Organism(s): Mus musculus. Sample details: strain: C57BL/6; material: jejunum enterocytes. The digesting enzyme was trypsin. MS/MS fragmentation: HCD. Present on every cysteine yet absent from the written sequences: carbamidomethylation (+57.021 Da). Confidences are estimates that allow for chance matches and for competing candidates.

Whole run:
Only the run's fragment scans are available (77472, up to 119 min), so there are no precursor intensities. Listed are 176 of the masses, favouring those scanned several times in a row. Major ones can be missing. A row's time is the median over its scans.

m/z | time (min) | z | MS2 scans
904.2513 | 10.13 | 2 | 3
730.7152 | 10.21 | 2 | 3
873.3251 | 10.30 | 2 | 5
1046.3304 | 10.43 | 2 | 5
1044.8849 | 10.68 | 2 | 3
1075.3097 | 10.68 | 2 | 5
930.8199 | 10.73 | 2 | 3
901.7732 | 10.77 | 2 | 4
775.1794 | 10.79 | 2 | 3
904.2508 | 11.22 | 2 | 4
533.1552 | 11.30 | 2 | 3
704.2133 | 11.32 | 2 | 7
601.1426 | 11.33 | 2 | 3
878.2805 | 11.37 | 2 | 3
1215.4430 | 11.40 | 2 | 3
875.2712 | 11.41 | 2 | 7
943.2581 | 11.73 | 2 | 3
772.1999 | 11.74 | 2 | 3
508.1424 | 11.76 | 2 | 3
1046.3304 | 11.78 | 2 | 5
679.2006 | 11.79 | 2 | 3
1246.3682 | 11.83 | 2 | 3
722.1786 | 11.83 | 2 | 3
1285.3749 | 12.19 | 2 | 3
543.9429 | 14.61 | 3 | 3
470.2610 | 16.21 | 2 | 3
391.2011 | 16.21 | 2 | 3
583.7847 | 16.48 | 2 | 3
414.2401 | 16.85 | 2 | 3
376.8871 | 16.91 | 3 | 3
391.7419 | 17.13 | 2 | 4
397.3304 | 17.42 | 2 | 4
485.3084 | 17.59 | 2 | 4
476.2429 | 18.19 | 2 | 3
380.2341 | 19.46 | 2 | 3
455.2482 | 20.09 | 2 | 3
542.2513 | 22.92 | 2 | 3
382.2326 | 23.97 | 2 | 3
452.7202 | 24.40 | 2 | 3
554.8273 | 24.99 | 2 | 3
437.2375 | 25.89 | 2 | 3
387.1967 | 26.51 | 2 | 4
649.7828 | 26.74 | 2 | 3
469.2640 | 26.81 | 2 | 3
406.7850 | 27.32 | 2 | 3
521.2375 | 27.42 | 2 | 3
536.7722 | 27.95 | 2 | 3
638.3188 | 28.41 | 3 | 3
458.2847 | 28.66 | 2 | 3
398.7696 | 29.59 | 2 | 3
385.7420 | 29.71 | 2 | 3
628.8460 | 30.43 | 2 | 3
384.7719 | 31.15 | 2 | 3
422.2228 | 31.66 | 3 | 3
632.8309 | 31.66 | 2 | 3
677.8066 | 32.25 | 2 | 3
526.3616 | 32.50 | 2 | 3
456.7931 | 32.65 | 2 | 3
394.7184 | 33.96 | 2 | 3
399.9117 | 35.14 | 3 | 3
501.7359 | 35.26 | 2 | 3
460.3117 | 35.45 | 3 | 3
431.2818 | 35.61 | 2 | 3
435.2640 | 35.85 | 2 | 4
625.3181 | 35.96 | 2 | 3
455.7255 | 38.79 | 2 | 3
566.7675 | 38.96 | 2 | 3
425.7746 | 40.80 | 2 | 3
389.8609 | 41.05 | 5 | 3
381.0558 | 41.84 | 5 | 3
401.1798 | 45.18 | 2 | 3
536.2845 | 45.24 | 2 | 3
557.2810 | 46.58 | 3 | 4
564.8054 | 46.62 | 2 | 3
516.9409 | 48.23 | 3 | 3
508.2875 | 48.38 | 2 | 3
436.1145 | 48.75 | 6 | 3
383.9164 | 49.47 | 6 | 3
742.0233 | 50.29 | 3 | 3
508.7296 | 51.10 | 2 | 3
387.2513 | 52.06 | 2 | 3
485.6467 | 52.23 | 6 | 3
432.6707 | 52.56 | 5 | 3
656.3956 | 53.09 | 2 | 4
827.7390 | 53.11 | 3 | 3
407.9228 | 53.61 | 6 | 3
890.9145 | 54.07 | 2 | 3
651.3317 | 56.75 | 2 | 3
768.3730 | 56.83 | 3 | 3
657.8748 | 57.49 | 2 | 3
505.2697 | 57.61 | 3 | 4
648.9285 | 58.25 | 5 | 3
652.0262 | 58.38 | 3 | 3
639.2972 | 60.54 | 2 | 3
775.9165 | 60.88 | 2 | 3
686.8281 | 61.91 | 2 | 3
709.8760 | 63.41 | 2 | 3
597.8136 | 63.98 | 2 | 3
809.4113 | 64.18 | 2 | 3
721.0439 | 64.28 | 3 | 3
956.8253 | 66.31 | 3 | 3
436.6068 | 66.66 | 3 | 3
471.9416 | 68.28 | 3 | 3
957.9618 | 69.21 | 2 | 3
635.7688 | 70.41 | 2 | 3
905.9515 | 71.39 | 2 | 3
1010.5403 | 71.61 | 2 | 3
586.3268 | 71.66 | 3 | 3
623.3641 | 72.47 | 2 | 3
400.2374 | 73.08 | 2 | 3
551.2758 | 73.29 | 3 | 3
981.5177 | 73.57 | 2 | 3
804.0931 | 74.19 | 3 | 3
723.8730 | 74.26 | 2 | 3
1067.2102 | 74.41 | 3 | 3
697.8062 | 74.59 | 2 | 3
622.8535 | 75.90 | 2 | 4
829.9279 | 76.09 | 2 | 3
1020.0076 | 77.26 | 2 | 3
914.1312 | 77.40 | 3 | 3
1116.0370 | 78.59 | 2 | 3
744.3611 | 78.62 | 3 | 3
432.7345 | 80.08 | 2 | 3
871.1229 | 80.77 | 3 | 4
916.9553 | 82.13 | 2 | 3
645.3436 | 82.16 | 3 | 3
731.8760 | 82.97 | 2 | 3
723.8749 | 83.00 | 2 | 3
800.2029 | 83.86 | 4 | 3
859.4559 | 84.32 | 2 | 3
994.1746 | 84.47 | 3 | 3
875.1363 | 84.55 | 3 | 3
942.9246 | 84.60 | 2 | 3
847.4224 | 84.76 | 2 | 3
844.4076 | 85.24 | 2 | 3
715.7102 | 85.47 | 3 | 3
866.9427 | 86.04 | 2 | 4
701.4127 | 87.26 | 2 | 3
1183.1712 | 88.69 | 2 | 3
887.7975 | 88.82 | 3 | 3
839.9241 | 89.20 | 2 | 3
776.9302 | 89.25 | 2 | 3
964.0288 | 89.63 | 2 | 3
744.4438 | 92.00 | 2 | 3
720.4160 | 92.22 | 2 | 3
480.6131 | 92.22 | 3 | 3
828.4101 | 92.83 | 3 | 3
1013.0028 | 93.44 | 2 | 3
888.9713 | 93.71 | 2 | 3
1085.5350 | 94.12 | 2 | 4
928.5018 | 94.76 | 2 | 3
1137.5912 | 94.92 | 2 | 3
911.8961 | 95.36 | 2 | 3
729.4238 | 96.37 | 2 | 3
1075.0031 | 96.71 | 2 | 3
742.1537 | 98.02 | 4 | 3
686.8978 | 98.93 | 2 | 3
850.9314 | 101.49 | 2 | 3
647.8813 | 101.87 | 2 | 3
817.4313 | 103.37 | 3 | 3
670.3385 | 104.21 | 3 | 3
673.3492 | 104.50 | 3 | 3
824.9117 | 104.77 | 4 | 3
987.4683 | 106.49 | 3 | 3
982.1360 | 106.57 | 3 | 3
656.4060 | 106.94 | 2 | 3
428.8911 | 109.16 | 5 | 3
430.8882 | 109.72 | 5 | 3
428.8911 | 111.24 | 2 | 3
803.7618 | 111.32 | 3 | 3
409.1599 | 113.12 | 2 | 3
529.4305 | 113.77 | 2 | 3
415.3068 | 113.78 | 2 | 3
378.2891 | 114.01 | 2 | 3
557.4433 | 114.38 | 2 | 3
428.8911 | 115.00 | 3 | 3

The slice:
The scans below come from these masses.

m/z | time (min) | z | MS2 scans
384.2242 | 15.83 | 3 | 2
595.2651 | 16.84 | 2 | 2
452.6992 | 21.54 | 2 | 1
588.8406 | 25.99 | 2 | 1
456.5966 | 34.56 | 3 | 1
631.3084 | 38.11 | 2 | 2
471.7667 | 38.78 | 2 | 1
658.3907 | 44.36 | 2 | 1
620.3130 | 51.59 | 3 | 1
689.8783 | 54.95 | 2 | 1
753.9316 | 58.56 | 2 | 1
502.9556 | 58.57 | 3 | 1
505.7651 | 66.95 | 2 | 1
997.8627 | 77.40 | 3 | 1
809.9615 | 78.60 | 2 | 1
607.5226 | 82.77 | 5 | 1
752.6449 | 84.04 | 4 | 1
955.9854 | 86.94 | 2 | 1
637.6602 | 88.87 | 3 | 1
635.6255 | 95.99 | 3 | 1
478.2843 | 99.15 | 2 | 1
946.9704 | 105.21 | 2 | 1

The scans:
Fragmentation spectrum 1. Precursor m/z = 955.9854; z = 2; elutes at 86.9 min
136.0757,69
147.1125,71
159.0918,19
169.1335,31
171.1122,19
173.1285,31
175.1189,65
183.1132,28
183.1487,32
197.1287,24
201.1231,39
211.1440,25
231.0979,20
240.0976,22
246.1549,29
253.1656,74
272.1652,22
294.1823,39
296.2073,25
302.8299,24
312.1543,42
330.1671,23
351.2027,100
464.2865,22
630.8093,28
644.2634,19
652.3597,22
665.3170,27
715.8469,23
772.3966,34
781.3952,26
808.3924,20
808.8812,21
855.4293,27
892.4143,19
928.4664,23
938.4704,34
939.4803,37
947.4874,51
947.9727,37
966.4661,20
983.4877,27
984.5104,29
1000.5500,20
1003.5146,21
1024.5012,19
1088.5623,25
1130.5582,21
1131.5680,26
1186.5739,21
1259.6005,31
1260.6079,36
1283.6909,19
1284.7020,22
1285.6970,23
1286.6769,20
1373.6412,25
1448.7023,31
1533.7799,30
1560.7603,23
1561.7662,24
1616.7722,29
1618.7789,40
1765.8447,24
Fragment annotation:
mz,ion
147.1125,y1
294.1823,y2
296.2073,b2
351.2027,y3
464.2865,y4
652.3597,y6
665.3170,b11-NH3^2
715.8469,b12-NH3^2
781.3952,y7
808.3924,y14^2
855.4293,b7
928.4664,y8
947.4874,precursor-NH3^2
966.4661,b8-NH3
983.4877,b8
1130.5582,b9
1131.5680,b9 M+1
1259.6005,b10
1260.6079,b10 M+1
1560.7603,b13
1561.7662,b13 M+1
Plausible peptides:
#1 [Delta:H(2)C(2)]-IRPGEFEQFESTIGFK, 50%

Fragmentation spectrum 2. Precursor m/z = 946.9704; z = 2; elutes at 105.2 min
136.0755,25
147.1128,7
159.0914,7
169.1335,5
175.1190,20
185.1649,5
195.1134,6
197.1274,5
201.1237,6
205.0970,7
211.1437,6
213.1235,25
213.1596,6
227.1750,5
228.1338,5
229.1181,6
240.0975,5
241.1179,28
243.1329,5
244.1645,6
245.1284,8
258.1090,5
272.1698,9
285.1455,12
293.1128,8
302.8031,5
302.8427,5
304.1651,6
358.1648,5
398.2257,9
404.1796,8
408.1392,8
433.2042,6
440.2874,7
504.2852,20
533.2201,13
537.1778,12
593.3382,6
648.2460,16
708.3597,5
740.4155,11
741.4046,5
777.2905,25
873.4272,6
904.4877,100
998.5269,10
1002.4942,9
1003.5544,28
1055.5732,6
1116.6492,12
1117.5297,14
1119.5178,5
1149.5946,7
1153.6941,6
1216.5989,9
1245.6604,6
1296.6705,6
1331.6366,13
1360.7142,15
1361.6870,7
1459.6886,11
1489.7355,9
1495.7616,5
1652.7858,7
Fragment annotation:
mz,ion
136.0755,immonium Y
169.1335,int(VP-CO)
175.1190,y1
185.1649,int(LV-CO)
197.1274,int(VP)
201.1237,int(TV)
213.1235,a2
213.1596,int(LV)
241.1179,b2
243.1329,int(EL)
293.1128,int(YE)
404.1796,b3
408.1392,int(YED)
533.2201,b4
537.1778,int(YEDE)
648.2460,b5
708.3597,y6
777.2905,b6
904.4877,y8
1003.5544,y9
1116.6492,y10
1245.6604,y11
1360.7142,y12
1489.7355,y13
1652.7858,y14
Plausible peptides:
#1 [Delta:H(2)C(2)]-DVYEDELVPVFETVGR, 90%

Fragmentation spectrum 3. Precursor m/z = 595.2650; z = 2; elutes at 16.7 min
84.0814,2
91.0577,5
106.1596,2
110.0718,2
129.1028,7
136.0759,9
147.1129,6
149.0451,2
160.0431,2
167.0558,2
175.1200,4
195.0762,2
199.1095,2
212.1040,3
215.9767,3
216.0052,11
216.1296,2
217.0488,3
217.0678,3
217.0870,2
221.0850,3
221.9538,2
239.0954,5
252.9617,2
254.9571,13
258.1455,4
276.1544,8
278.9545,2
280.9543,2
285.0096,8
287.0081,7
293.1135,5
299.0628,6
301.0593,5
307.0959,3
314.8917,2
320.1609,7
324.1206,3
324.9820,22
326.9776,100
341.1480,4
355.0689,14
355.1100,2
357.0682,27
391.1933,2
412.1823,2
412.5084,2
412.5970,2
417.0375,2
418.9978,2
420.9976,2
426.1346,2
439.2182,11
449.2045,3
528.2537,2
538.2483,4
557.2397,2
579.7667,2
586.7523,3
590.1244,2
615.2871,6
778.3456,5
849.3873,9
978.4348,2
Fragment annotation:
mz,ion
110.0718,immonium H
136.0759,immonium Y
175.1200,y1
195.0762,b2-NH3
212.1040,b2
324.1206,b3-NH3
341.1480,b3
391.1933,y3
412.1823,b4
528.2537,y4
538.2483,y9^2
557.2397,b5-H2O
586.7523,precursor-NH3^2
615.2871,y5
778.3456,y6
849.3873,y7
978.4348,y8
Plausible peptides:
#1 NPEAYSHSER, 99%

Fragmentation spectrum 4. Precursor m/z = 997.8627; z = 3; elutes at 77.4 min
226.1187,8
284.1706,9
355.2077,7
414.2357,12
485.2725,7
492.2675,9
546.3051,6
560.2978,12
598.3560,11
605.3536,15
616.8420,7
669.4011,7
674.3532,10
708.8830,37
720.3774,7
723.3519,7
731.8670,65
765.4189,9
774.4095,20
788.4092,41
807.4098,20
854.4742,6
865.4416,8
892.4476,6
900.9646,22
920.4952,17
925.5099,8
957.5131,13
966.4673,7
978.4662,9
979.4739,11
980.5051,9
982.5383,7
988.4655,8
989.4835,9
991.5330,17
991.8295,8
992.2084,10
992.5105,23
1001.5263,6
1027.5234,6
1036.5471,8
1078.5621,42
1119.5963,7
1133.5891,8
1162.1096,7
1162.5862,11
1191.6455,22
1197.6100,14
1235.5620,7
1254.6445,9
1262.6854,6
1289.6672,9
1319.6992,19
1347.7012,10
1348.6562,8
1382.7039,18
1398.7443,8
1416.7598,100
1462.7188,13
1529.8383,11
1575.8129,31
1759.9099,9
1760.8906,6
Fragment annotation:
mz,ion
226.1187,int(PGA)
284.1706,y2
355.2077,y3
414.2357,b4
485.2725,b5
492.2675,y4
560.2978,b12^2
598.3560,b6
605.3536,y5
616.8420,b13^2
674.3532,b14^2
708.8830,y14^2
720.3774,y6
723.3519,b15-NH3^2
731.8670,b15^2
765.4189,y15^2
788.4092,b16^2
807.4098,y7
854.4742,b9
865.4416,b18^2
892.4476,b19-NH3^2
900.9646,b19^2
920.4952,y8
925.5099,b10
957.5131,b20^2
982.5383,b11
991.5330,y9
992.5105,b21-NH3^2
1036.5471,b22^2
1078.5621,y10
1119.5963,b12
1191.6455,y11
1197.6100,y24^2
1262.6854,y12
1289.6672,y26^2
1319.6992,y13
1347.7012,b14
1382.7039,y28^2
1398.7443,y14-H2O
1416.7598,y14
1462.7188,b15
1529.8383,y15
1575.8129,b16
1759.9099,y17
Plausible peptides:
#1 KVADALANAAGHLDDLPGALSALSDLHAHK, 99%

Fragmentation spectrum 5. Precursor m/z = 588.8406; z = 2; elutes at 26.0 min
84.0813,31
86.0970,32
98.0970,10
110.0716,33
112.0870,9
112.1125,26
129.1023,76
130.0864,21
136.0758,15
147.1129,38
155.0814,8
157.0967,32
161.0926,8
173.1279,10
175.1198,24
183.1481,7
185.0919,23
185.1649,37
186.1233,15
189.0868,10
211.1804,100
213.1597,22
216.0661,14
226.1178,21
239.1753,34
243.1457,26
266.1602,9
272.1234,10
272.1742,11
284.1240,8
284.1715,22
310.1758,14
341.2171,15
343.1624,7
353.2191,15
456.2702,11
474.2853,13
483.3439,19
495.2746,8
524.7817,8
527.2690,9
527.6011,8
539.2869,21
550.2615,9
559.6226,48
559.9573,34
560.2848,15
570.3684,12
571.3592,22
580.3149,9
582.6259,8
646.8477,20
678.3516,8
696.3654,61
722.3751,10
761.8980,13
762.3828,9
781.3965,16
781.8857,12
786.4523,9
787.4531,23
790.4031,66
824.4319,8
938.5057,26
Fragment annotation:
mz,ion
84.0813,immonium K-NH3
86.0970,immonium L/I
98.0970,a1
110.0716,immonium H
129.1023,y1-H2O
130.0864,y1-NH3
147.1129,y1
211.1804,a2
239.1753,b2
266.1602,y2-H2O
284.1715,y2
353.2191,b3
550.2615,int(PVSEH)
678.3516,y6-H2O
696.3654,y6
938.5057,y8
Plausible peptides:
#1 [Delta:H(2)C(2)]-VINKPVSEHK, 90%

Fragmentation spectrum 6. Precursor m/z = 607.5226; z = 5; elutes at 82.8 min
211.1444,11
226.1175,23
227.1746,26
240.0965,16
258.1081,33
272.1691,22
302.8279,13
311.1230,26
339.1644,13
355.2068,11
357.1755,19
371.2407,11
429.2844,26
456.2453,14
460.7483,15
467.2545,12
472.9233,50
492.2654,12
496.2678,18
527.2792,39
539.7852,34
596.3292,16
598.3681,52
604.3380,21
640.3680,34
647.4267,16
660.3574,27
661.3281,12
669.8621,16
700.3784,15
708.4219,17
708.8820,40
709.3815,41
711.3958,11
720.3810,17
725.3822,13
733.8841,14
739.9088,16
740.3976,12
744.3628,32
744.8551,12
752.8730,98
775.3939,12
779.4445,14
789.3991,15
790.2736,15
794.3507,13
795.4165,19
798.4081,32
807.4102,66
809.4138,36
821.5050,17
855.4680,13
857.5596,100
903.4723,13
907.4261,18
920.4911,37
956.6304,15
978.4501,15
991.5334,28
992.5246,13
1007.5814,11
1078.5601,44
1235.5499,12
Relative to scan 4, the neutral mass is about 42.01 Da heavier. The peaks in common include scan 4's y3, y4, y6, y7, y8, y9, y10 and y14^2. Shifted by that mass, divided by the ion's charge: that scan's b4 to 456.2453, b5 to 527.2792, b6 to 640.3680, b15^2 to 752.8730, b16^2 to 809.4138.
Fragment annotation:
mz,ion
211.1444,int(LP)
226.1175,int(PGA)
258.1081,int(ADA)
355.2068,y3
357.1755,int(VADA)
456.2453,b4
460.7483,y8^2
472.9233,y14^3
492.2654,y4
496.2678,y9^2
527.2792,b5
539.7852,y10^2
596.3292,y11^2
640.3680,b6
660.3574,y13^2
700.3784,y14-NH3^2
708.8820,y14^2
709.3815,y14^2 M+1
711.3958,b7
720.3810,y6
744.3628,b15-NH3^2
752.8730,b15^2
789.3991,y7-H2O
807.4102,y7
809.4138,b16^2
903.4723,y8-NH3
920.4911,y8
991.5334,y9
1078.5601,y10
Plausible peptides:
#1 [Acetyl]-KVADALANAAGHLDDLPGALSALSDLHAHK, 75%

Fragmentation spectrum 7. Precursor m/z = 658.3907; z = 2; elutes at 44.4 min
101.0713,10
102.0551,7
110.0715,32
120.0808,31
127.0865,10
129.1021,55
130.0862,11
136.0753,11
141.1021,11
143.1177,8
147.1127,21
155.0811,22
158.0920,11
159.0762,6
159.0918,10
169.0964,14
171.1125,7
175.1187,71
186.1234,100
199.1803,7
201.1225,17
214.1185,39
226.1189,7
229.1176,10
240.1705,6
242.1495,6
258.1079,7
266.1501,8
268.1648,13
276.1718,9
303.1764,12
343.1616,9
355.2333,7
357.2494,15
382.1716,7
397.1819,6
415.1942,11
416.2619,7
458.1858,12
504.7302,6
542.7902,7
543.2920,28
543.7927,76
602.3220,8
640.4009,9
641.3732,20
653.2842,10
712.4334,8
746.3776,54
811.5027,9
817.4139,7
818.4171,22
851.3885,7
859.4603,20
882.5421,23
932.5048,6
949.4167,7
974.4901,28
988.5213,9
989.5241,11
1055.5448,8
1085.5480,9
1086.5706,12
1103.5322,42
Fragment annotation:
mz,ion
101.0713,immonium Q
120.0808,immonium F
129.1021,y1-H2O
130.0862,y1-NH3
147.1127,y1
159.0762,b2
357.2494,y3
712.4334,y6
811.5027,y7
882.5421,y8
Plausible peptides:
#1 SAFKAVLNQPLK, 90%

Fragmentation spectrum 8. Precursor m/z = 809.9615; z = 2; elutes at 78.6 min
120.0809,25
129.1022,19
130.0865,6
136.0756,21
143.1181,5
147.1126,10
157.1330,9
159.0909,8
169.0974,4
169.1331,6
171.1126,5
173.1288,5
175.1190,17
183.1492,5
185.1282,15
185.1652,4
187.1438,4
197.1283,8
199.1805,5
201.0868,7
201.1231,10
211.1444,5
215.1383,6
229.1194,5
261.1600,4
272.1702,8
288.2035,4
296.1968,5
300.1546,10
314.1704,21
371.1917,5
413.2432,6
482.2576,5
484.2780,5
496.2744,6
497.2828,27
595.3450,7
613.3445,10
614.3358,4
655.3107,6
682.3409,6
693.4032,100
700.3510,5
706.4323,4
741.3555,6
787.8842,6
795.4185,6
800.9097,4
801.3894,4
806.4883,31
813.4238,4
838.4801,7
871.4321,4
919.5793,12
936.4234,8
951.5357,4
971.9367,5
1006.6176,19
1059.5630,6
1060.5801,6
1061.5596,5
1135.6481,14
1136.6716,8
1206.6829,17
Fragment annotation:
mz,ion
143.1181,int(VA-CO)
157.1330,a2
169.0974,int(AP)
169.1331,int(PV-CO)
171.1126,int(VA)
173.1288,int(SL-CO)
175.1190,y1
183.1492,int(IP-CO)
185.1282,b2
197.1283,int(PV)
201.0868,int(AE)
201.1231,int(SL)
211.1444,int(IP)
229.1194,int(EV)
272.1702,y2
300.1546,int(AEV)
314.1704,b3
371.1917,int(AEVA)
413.2432,b4
484.2780,b5
497.2828,y5
682.3409,b7-H2O
693.4032,y7
700.3510,b7
795.4185,b8-H2O
806.4883,y8
919.5793,y9
1135.6481,y11
1206.6829,y12
Plausible peptides:
#1 LAEVAESLIPVPGAPR, 99%

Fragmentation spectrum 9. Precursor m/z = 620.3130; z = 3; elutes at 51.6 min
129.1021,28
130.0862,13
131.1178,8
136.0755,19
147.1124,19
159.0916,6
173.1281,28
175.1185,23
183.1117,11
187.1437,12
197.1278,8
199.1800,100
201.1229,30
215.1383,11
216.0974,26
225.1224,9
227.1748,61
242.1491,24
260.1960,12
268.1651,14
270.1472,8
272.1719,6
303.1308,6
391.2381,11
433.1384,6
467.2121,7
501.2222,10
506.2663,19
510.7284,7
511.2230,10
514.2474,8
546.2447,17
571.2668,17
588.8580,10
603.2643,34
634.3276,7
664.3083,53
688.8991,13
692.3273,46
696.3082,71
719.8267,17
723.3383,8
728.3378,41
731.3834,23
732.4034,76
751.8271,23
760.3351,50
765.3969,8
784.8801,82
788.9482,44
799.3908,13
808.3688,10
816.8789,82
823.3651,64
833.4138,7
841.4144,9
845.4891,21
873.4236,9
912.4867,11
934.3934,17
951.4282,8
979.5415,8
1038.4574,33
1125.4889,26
Fragment annotation:
mz,ion
159.0916,immonium W
175.1185,y1
199.1800,a2
227.1748,b2
514.2474,y9-CH4SO^2
546.2447,y9^2
571.2668,y10-CH4SO^2
603.2643,y10^2
664.3083,y11-CH4SO^2
696.3082,y11^2
728.3378,y12-CH4SO^2
751.8271,y12-NH3^2
760.3351,y12^2
784.8801,y13-CH4SO^2
808.3688,y6
816.8789,y13^2
873.4236,y14^2
Plausible peptides:
#1 LIIQWNGPESNRM[Oxidation]ER, 99%

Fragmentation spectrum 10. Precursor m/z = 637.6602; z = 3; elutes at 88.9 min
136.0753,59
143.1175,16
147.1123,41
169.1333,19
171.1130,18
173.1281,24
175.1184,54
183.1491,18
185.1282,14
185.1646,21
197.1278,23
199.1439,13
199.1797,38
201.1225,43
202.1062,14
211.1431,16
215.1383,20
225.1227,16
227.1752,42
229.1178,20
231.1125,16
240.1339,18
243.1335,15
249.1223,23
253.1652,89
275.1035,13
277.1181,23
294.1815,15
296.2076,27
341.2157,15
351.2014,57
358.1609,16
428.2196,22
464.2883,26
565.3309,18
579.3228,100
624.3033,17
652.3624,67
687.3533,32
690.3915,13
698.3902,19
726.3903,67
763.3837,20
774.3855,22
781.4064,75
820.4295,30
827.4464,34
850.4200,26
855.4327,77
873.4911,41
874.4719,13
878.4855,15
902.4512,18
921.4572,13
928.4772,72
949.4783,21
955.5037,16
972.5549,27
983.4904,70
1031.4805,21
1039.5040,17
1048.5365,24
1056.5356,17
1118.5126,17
Fragment annotation:
mz,ion
143.1175,int(IG-CO)
147.1123,y1
171.1130,int(IG)
197.1278,int(TI-H2O)
215.1383,int(TI)
249.1223,int(EF-CO)
277.1181,int(EF)
294.1815,y2
296.2076,b2
351.2014,y3
428.2196,b7^2
464.2883,y4
565.3309,y5
579.3228,b5
652.3624,y6
726.3903,b6
781.4064,y7
855.4327,b7
928.4772,y8
983.4904,b8
1039.5040,y9-NH3
1056.5356,y9
Plausible peptides:
#1 [Delta:H(2)C(2)]-IRPGEFEQFESTIGFK, 85%

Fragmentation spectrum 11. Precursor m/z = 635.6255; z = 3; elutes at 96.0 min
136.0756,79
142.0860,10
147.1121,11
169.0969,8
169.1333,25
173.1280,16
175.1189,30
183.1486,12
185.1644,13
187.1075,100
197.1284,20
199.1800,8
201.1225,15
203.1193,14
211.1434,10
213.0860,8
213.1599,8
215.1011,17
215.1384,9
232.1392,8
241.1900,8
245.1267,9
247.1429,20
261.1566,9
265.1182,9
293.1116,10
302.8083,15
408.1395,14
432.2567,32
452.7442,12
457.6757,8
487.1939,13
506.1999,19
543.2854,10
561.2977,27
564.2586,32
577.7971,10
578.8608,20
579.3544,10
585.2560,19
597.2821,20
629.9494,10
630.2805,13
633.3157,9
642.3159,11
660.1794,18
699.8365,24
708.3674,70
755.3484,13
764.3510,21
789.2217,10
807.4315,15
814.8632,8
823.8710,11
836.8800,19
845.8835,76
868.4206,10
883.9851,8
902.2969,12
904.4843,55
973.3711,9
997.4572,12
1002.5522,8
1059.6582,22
Against scan 2, this peptide measures about 11.93 Da heavier. Recurring here: scan 2's y1, y6 and y8. Moved by the same mass: scan 2's b6 to 789.2217.
Fragment annotation:
mz,ion
136.0756,immonium Y
169.1333,int(VP-CO)
173.1280,int(TV-CO)
175.1189,y1
185.1644,int(LV-CO)
187.1075,a2
197.1284,int(VP)
201.1225,int(TV)
213.1599,int(LV)
215.1011,b2
232.1392,y2
247.1429,int(VF)
265.1182,int(YE-CO)
293.1116,int(YE)
408.1395,int(YED)
432.2567,y4
452.7442,y8^2
543.2854,y5-H2O
561.2977,y5
564.2586,y14^3
597.2821,y15^3
629.9494,precursor-NH3^3
630.2805,precursor-NH3^3 M+1
633.3157,y11-H2O^2
642.3159,y11^2
699.8365,y12^2
708.3674,y6
755.3484,y13-H2O^2
764.3510,y13^2
789.2217,b6
807.4315,y7
836.8800,y14-H2O^2
845.8835,y14^2
902.2969,b7
904.4843,y8
Plausible peptides:
#1 DVYEDELVPVFETVGR + a calcium ion in place of two protons (+37.947 Da) (site open), 90%

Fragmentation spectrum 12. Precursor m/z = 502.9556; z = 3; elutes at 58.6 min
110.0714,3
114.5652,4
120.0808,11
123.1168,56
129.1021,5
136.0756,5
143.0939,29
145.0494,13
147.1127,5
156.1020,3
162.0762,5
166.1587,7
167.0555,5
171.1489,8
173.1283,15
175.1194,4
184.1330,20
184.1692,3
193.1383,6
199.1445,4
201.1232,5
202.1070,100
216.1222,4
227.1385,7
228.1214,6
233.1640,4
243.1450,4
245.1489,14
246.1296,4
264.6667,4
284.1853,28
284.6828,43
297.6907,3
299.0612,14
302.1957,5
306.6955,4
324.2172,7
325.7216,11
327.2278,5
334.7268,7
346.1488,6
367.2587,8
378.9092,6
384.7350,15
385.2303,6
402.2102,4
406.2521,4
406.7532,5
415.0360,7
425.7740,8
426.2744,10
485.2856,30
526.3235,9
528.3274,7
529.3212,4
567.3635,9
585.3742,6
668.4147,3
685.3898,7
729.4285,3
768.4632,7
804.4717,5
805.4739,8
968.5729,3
Fragment annotation:
mz,ion
120.0808,immonium F
129.1021,y1-H2O
147.1127,y1
173.1283,a2
201.1232,b2
Plausible peptides:
#1 SLLQTTFLVDNKK, 60%

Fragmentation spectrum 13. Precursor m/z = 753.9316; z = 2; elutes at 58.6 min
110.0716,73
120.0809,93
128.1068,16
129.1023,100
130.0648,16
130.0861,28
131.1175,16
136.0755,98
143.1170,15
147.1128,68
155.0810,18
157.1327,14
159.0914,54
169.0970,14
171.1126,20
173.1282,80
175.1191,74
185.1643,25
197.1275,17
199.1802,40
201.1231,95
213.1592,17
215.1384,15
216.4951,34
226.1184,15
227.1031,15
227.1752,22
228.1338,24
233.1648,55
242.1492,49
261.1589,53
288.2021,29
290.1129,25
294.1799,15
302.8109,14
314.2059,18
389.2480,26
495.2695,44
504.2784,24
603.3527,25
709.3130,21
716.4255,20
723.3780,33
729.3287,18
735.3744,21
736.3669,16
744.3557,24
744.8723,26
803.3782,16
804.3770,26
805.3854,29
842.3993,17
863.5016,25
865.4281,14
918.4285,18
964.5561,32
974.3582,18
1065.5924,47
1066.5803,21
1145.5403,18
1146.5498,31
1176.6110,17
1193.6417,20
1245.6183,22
Fragment annotation:
mz,ion
120.0809,immonium F
129.1023,y1-H2O
130.0861,y1-NH3
147.1128,y1
173.1282,a2
201.1231,b2
314.2059,b3
389.2480,y3
504.2784,y4
603.3527,y5
716.4255,y6
863.5016,y7
964.5561,y8
1065.5924,y9
1176.6110,y10-NH3
1193.6417,y10
Plausible peptides:
#1 SLLQTTFLVDNKK, 99%

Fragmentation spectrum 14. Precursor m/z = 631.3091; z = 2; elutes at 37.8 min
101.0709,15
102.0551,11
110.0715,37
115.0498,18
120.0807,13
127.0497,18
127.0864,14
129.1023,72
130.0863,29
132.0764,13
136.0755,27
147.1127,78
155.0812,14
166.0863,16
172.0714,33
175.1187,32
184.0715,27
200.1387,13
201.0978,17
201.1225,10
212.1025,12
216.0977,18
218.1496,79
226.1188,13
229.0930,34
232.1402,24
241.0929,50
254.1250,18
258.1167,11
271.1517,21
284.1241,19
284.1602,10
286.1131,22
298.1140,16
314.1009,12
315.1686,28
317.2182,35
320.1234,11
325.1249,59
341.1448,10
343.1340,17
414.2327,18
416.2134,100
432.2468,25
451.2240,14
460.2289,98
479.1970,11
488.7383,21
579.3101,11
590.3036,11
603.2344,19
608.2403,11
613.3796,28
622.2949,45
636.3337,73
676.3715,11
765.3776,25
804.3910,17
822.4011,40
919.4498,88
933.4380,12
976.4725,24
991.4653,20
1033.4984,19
Fragment annotation:
mz,ion
101.0709,a1
102.0551,immonium E
129.1023,y1-H2O
130.0863,y1-NH3
147.1127,y1
216.0977,b2
416.2134,y4
804.3910,y7
933.4380,y8
Plausible peptides:
#1 QSIEM[Oxidation]QLPGDK, 99%
Likely also present: GGGGGGPGEGFDVAK (2+, m/z 631.29): b2 115.0498, b3 172.0714, y2 218.1496, b4 229.0930, b5 286.1131, y3 317.2182, b6 343.1340, y4 432.2468, y5 579.3101, y6 636.3337, y7 765.3776, y8 822.4011, y9 919.4498, y10 976.4725, y11 1033.4984

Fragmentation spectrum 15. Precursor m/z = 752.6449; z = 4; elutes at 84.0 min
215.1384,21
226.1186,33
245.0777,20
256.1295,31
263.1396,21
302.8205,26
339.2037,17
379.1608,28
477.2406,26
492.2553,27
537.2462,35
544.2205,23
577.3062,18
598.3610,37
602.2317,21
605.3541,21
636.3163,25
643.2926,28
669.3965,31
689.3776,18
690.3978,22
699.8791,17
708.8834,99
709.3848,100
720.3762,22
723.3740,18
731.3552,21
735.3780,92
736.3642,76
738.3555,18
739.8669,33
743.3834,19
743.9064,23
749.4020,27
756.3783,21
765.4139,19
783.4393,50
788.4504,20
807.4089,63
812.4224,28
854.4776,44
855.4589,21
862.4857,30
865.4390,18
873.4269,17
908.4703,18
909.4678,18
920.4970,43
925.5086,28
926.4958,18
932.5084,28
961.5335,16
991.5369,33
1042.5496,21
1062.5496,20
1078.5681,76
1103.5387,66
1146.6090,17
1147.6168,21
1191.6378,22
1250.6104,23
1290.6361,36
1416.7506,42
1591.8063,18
Against scan 4, this peptide measures about 15.98 Da heavier. Recurring here: that scan's y7, y8, y9, y10, y11, y14, y14^2 and y15^2. Shifted by that mass, divided by the ion's charge: that scan's b15^2 to 739.8669, b16 to 1591.8063.
Fragment annotation:
mz,ion
226.1186,int(PGA)
339.2037,int(LPGA)
598.3610,b6
605.3541,y5
669.3965,b7
699.8791,y14-H2O^2
708.8834,y14^2
709.3848,y14^2 M+1
720.3762,y6
731.3552,b15-NH3^2
739.8669,b15^2
765.4139,y15^2
783.4393,b8
807.4089,y7
854.4776,b9
865.4390,y26^3
908.4703,b10-NH3
909.4678,b10-NH3 M+1
920.4970,y8
925.5086,b10
991.5369,y9
1078.5681,y10
1191.6378,y11
1416.7506,y14
1591.8063,b16
Plausible peptides:
#1 KVADALANAAGH[Oxidation]LDDLPGALSALSDLHAHK, 70%

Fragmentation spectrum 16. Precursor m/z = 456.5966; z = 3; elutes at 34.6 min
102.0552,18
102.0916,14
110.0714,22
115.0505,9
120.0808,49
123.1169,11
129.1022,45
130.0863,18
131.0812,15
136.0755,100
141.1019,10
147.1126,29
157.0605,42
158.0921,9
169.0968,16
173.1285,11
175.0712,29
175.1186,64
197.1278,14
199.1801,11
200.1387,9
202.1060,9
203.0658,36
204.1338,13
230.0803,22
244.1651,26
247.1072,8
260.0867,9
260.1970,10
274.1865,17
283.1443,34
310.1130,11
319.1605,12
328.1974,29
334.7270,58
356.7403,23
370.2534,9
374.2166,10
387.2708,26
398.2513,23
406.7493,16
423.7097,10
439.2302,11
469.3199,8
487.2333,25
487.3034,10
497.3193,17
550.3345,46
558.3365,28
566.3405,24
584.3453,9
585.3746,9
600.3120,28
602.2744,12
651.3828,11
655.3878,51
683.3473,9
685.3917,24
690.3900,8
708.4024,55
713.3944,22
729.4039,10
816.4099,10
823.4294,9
Fragment annotation:
mz,ion
102.0552,immonium E
158.0921,y1-NH3
175.1186,y1
328.1974,y6^2
370.2534,a4
374.2166,y3
398.2513,b4
487.3034,y4
497.3193,b5
558.3365,y5
566.3405,b6-H2O
584.3453,b6
655.3878,y6
713.3944,b7
Plausible peptides:
#1 RGAIVSEPAIQAR, 99%
Likely also present: SDGTYLVR (2+, m/z 455.74): b2 203.0658, b3 260.0867, y2 274.1865, y3 387.2708, y4 550.3345, y5 651.3828, y6 708.4024, y7 823.4294

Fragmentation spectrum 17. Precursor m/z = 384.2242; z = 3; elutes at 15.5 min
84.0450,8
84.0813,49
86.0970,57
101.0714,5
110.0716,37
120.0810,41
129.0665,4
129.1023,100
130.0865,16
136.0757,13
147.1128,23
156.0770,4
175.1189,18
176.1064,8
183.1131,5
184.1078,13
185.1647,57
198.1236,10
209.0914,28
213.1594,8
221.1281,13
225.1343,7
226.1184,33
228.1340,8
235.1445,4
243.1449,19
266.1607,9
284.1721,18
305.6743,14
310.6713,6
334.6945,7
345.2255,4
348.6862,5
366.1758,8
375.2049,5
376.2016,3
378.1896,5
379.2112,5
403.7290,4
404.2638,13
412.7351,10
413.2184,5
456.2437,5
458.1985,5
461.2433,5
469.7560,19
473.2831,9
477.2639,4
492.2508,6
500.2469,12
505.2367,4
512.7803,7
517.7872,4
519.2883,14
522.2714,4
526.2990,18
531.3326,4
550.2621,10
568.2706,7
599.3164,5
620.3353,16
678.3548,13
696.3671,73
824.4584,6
Compared with scan 5, this peptide measures about 26.02 Da lighter. Recurring here: scan 5's y1, y2 and y6. Shifted by that mass: that scan's b2 to 213.1594.
Fragment annotation:
mz,ion
84.0450,immonium E-H2O
84.0813,immonium K-NH3
86.0970,immonium L/I
110.0716,immonium H
129.1023,y1-H2O
130.0865,y1-NH3
147.1128,y1
185.1647,a2
213.1594,b2
228.1340,int(IN)
243.1449,int(NK)
266.1607,y2-H2O
284.1721,y2
348.6862,y6^2
403.7290,y7-H2O^2
412.7351,y7^2
413.2184,y3
461.2433,y8-NH3^2
469.7560,y8^2
500.2469,y4
517.7872,y9-NH3^2
526.2990,y9^2
550.2621,int(PVSEH)
599.3164,y5
678.3548,y6-H2O
696.3671,y6
824.4584,y7
Plausible peptides:
#1 VINKPVSEHK, 99%

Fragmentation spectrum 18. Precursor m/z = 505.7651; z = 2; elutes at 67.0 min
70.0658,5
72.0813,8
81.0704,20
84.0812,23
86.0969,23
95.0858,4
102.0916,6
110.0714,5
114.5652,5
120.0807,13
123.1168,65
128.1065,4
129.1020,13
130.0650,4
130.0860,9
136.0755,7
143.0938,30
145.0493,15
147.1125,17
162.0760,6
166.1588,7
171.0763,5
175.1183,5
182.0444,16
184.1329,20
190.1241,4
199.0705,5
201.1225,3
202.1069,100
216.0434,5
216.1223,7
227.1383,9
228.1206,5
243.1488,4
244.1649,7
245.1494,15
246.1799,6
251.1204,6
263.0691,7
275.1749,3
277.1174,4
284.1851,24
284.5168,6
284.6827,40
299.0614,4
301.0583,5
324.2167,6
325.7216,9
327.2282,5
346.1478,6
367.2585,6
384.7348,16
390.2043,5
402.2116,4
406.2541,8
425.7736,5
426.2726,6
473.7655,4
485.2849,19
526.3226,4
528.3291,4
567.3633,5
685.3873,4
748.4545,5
Fragment annotation:
mz,ion
72.0813,immonium V
84.0812,immonium K-NH3
86.0969,immonium L/I
120.0807,immonium F
129.1020,y1-H2O
130.0860,y1-NH3
147.1125,y1
199.0705,b2-CH4SO
246.1799,y2
263.0691,b2
473.7655,precursor-CH4SO^2
748.4545,y6
Plausible peptides:
#1 DM[Oxidation]FEILVK, 90%

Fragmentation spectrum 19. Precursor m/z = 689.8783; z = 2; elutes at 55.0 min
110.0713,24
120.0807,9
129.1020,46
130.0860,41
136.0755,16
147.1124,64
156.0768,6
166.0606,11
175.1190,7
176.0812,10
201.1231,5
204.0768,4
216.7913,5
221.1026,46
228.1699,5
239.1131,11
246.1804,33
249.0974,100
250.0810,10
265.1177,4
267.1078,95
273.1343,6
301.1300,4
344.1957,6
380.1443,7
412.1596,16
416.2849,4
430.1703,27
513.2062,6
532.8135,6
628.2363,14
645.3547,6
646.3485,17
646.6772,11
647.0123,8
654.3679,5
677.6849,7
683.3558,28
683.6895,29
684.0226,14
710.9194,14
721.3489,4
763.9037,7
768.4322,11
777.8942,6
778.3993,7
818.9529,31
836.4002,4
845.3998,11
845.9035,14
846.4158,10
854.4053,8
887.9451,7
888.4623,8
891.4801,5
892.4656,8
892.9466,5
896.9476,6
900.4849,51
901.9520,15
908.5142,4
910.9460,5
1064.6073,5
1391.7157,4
Fragment annotation:
mz,ion
120.0807,immonium F
129.1020,y1-H2O
130.0860,y1-NH3
147.1124,y1
228.1699,y2-H2O
246.1804,y2
416.2849,y4
645.3547,y6
Plausible peptides:
#1 RFSMVIDNGIVK, 90%

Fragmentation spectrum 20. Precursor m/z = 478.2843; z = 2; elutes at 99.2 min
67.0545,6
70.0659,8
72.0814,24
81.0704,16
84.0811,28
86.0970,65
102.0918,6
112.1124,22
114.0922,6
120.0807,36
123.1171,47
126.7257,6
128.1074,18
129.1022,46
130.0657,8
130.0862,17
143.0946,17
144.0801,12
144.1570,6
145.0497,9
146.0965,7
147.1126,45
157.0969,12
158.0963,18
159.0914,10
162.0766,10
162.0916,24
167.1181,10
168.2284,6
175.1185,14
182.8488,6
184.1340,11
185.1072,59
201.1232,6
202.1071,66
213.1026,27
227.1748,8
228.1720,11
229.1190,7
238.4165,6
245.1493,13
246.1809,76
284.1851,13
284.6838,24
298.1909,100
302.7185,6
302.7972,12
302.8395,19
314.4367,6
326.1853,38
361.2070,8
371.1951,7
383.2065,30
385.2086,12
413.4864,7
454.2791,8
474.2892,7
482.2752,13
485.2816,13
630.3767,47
Fragment annotation:
mz,ion
72.0814,immonium V
84.0811,immonium K-NH3
86.0970,immonium L/I
112.1124,a1
129.1022,y1-H2O
130.0862,y1-NH3
147.1126,y1
157.0969,int(GV)
159.0914,immonium W
201.1232,int(ID-CO)
228.1720,y2-H2O
229.1190,int(ID)
246.1809,y2
298.1909,a2
326.1853,b2
361.2070,y3
383.2065,b3
385.2086,int(GVID)
454.2791,a4
474.2892,y4
482.2752,b4
630.3767,y6
Plausible peptides:
#1 [Delta:H(2)C(2)]-LWGVIDVK, 90%

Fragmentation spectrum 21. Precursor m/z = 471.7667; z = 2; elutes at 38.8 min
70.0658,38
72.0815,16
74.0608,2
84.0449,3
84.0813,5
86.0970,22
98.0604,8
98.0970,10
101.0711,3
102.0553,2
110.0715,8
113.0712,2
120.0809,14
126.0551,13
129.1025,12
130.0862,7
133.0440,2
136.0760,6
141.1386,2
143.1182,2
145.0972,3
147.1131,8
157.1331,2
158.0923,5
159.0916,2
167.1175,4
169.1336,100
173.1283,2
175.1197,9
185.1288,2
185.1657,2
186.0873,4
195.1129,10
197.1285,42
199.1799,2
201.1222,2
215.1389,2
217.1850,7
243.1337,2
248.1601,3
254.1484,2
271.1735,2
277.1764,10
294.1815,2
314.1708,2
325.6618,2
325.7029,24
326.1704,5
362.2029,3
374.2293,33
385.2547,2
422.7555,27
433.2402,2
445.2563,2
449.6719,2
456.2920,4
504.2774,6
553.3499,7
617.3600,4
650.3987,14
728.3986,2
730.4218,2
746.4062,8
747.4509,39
Fragment annotation:
mz,ion
70.0658,a1
72.0815,immonium V
74.0608,immonium T
84.0449,immonium E-H2O
84.0813,immonium K-NH3
86.0970,immonium L/I
98.0604,b1
102.0553,immonium E
129.1025,y1-H2O
130.0862,y1-NH3
147.1131,y1
157.1331,int(LA-CO)
158.0923,int(AN-CO)
169.1336,a2
185.1288,int(LA)
186.0873,int(AN)
197.1285,b2
215.1389,int(EL-CO)
243.1337,int(EL)
248.1601,y2
314.1708,int(ELA)
326.1704,b3
362.2029,y3
433.2402,y4
504.2774,y5
617.3600,y6
728.3986,y7-H2O
746.4062,y7
Plausible peptides:
#1 [Delta:H(2)C(2)]-AVELAANTK, 85%

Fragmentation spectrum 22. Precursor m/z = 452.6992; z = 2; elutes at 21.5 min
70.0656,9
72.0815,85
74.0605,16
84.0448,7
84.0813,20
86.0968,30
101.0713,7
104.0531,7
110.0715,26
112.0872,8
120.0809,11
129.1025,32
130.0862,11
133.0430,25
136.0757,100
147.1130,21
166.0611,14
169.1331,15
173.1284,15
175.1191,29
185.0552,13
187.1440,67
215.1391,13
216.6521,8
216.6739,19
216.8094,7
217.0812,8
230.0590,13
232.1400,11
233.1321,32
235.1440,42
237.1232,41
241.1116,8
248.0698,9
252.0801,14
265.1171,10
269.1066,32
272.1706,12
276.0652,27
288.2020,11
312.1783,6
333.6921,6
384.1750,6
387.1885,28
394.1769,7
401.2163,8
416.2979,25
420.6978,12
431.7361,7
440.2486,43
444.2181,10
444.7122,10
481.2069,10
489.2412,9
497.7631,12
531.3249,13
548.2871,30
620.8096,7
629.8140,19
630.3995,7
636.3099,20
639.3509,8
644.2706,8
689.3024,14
Fragment annotation:
mz,ion
84.0813,immonium K-NH3
86.0968,immonium L/I
104.0531,immonium M
129.1025,y1-H2O
130.0862,y1-NH3
133.0430,immonium C(cam)
136.0757,immonium Y
147.1130,y1
233.1321,a2
241.1116,y4^2
394.1769,y3
420.6978,precursor-CH4SO^2
481.2069,y4
644.2706,y5
Plausible peptides:
#1 M[Oxidation]LYSSCK, 99%

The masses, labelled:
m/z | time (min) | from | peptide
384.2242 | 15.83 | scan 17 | VINKPVSEHK
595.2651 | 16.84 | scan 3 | NPEAYSHSER
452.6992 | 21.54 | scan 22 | M[Oxidation]LYSSCK
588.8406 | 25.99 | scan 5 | [Delta:H(2)C(2)]-VINKPVSEHK
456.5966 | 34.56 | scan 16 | RGAIVSEPAIQAR
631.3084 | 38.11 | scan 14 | QSIEM[Oxidation]QLPGDK
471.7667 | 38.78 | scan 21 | [Delta:H(2)C(2)]-AVELAANTK
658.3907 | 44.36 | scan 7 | SAFKAVLNQPLK
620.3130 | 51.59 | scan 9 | LIIQWNGPESNRM[Oxidation]ER
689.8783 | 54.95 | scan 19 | RFSMVIDNGIVK
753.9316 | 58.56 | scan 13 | SLLQTTFLVDNKK
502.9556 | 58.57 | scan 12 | SLLQTTFLVDNKK (uncertain)
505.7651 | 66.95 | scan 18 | DM[Oxidation]FEILVK
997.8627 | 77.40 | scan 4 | KVADALANAAGHLDDLPGALSALSDLHAHK
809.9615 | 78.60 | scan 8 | LAEVAESLIPVPGAPR
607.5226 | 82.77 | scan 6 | [Acetyl]-KVADALANAAGHLDDLPGALSALSDLHAHK (uncertain)
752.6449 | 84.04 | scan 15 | KVADALANAAGH[Oxidation]LDDLPGALSALSDLHAHK (uncertain)
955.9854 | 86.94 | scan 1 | [Delta:H(2)C(2)]-IRPGEFEQFESTIGFK (uncertain)
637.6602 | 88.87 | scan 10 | [Delta:H(2)C(2)]-IRPGEFEQFESTIGFK
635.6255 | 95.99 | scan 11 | DVYEDELVPVFETVGR with a calcium ion in place of two protons (+37.947 Da); the site is not settled
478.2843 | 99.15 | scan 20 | [Delta:H(2)C(2)]-LWGVIDVK
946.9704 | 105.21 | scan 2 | [Delta:H(2)C(2)]-DVYEDELVPVFETVGR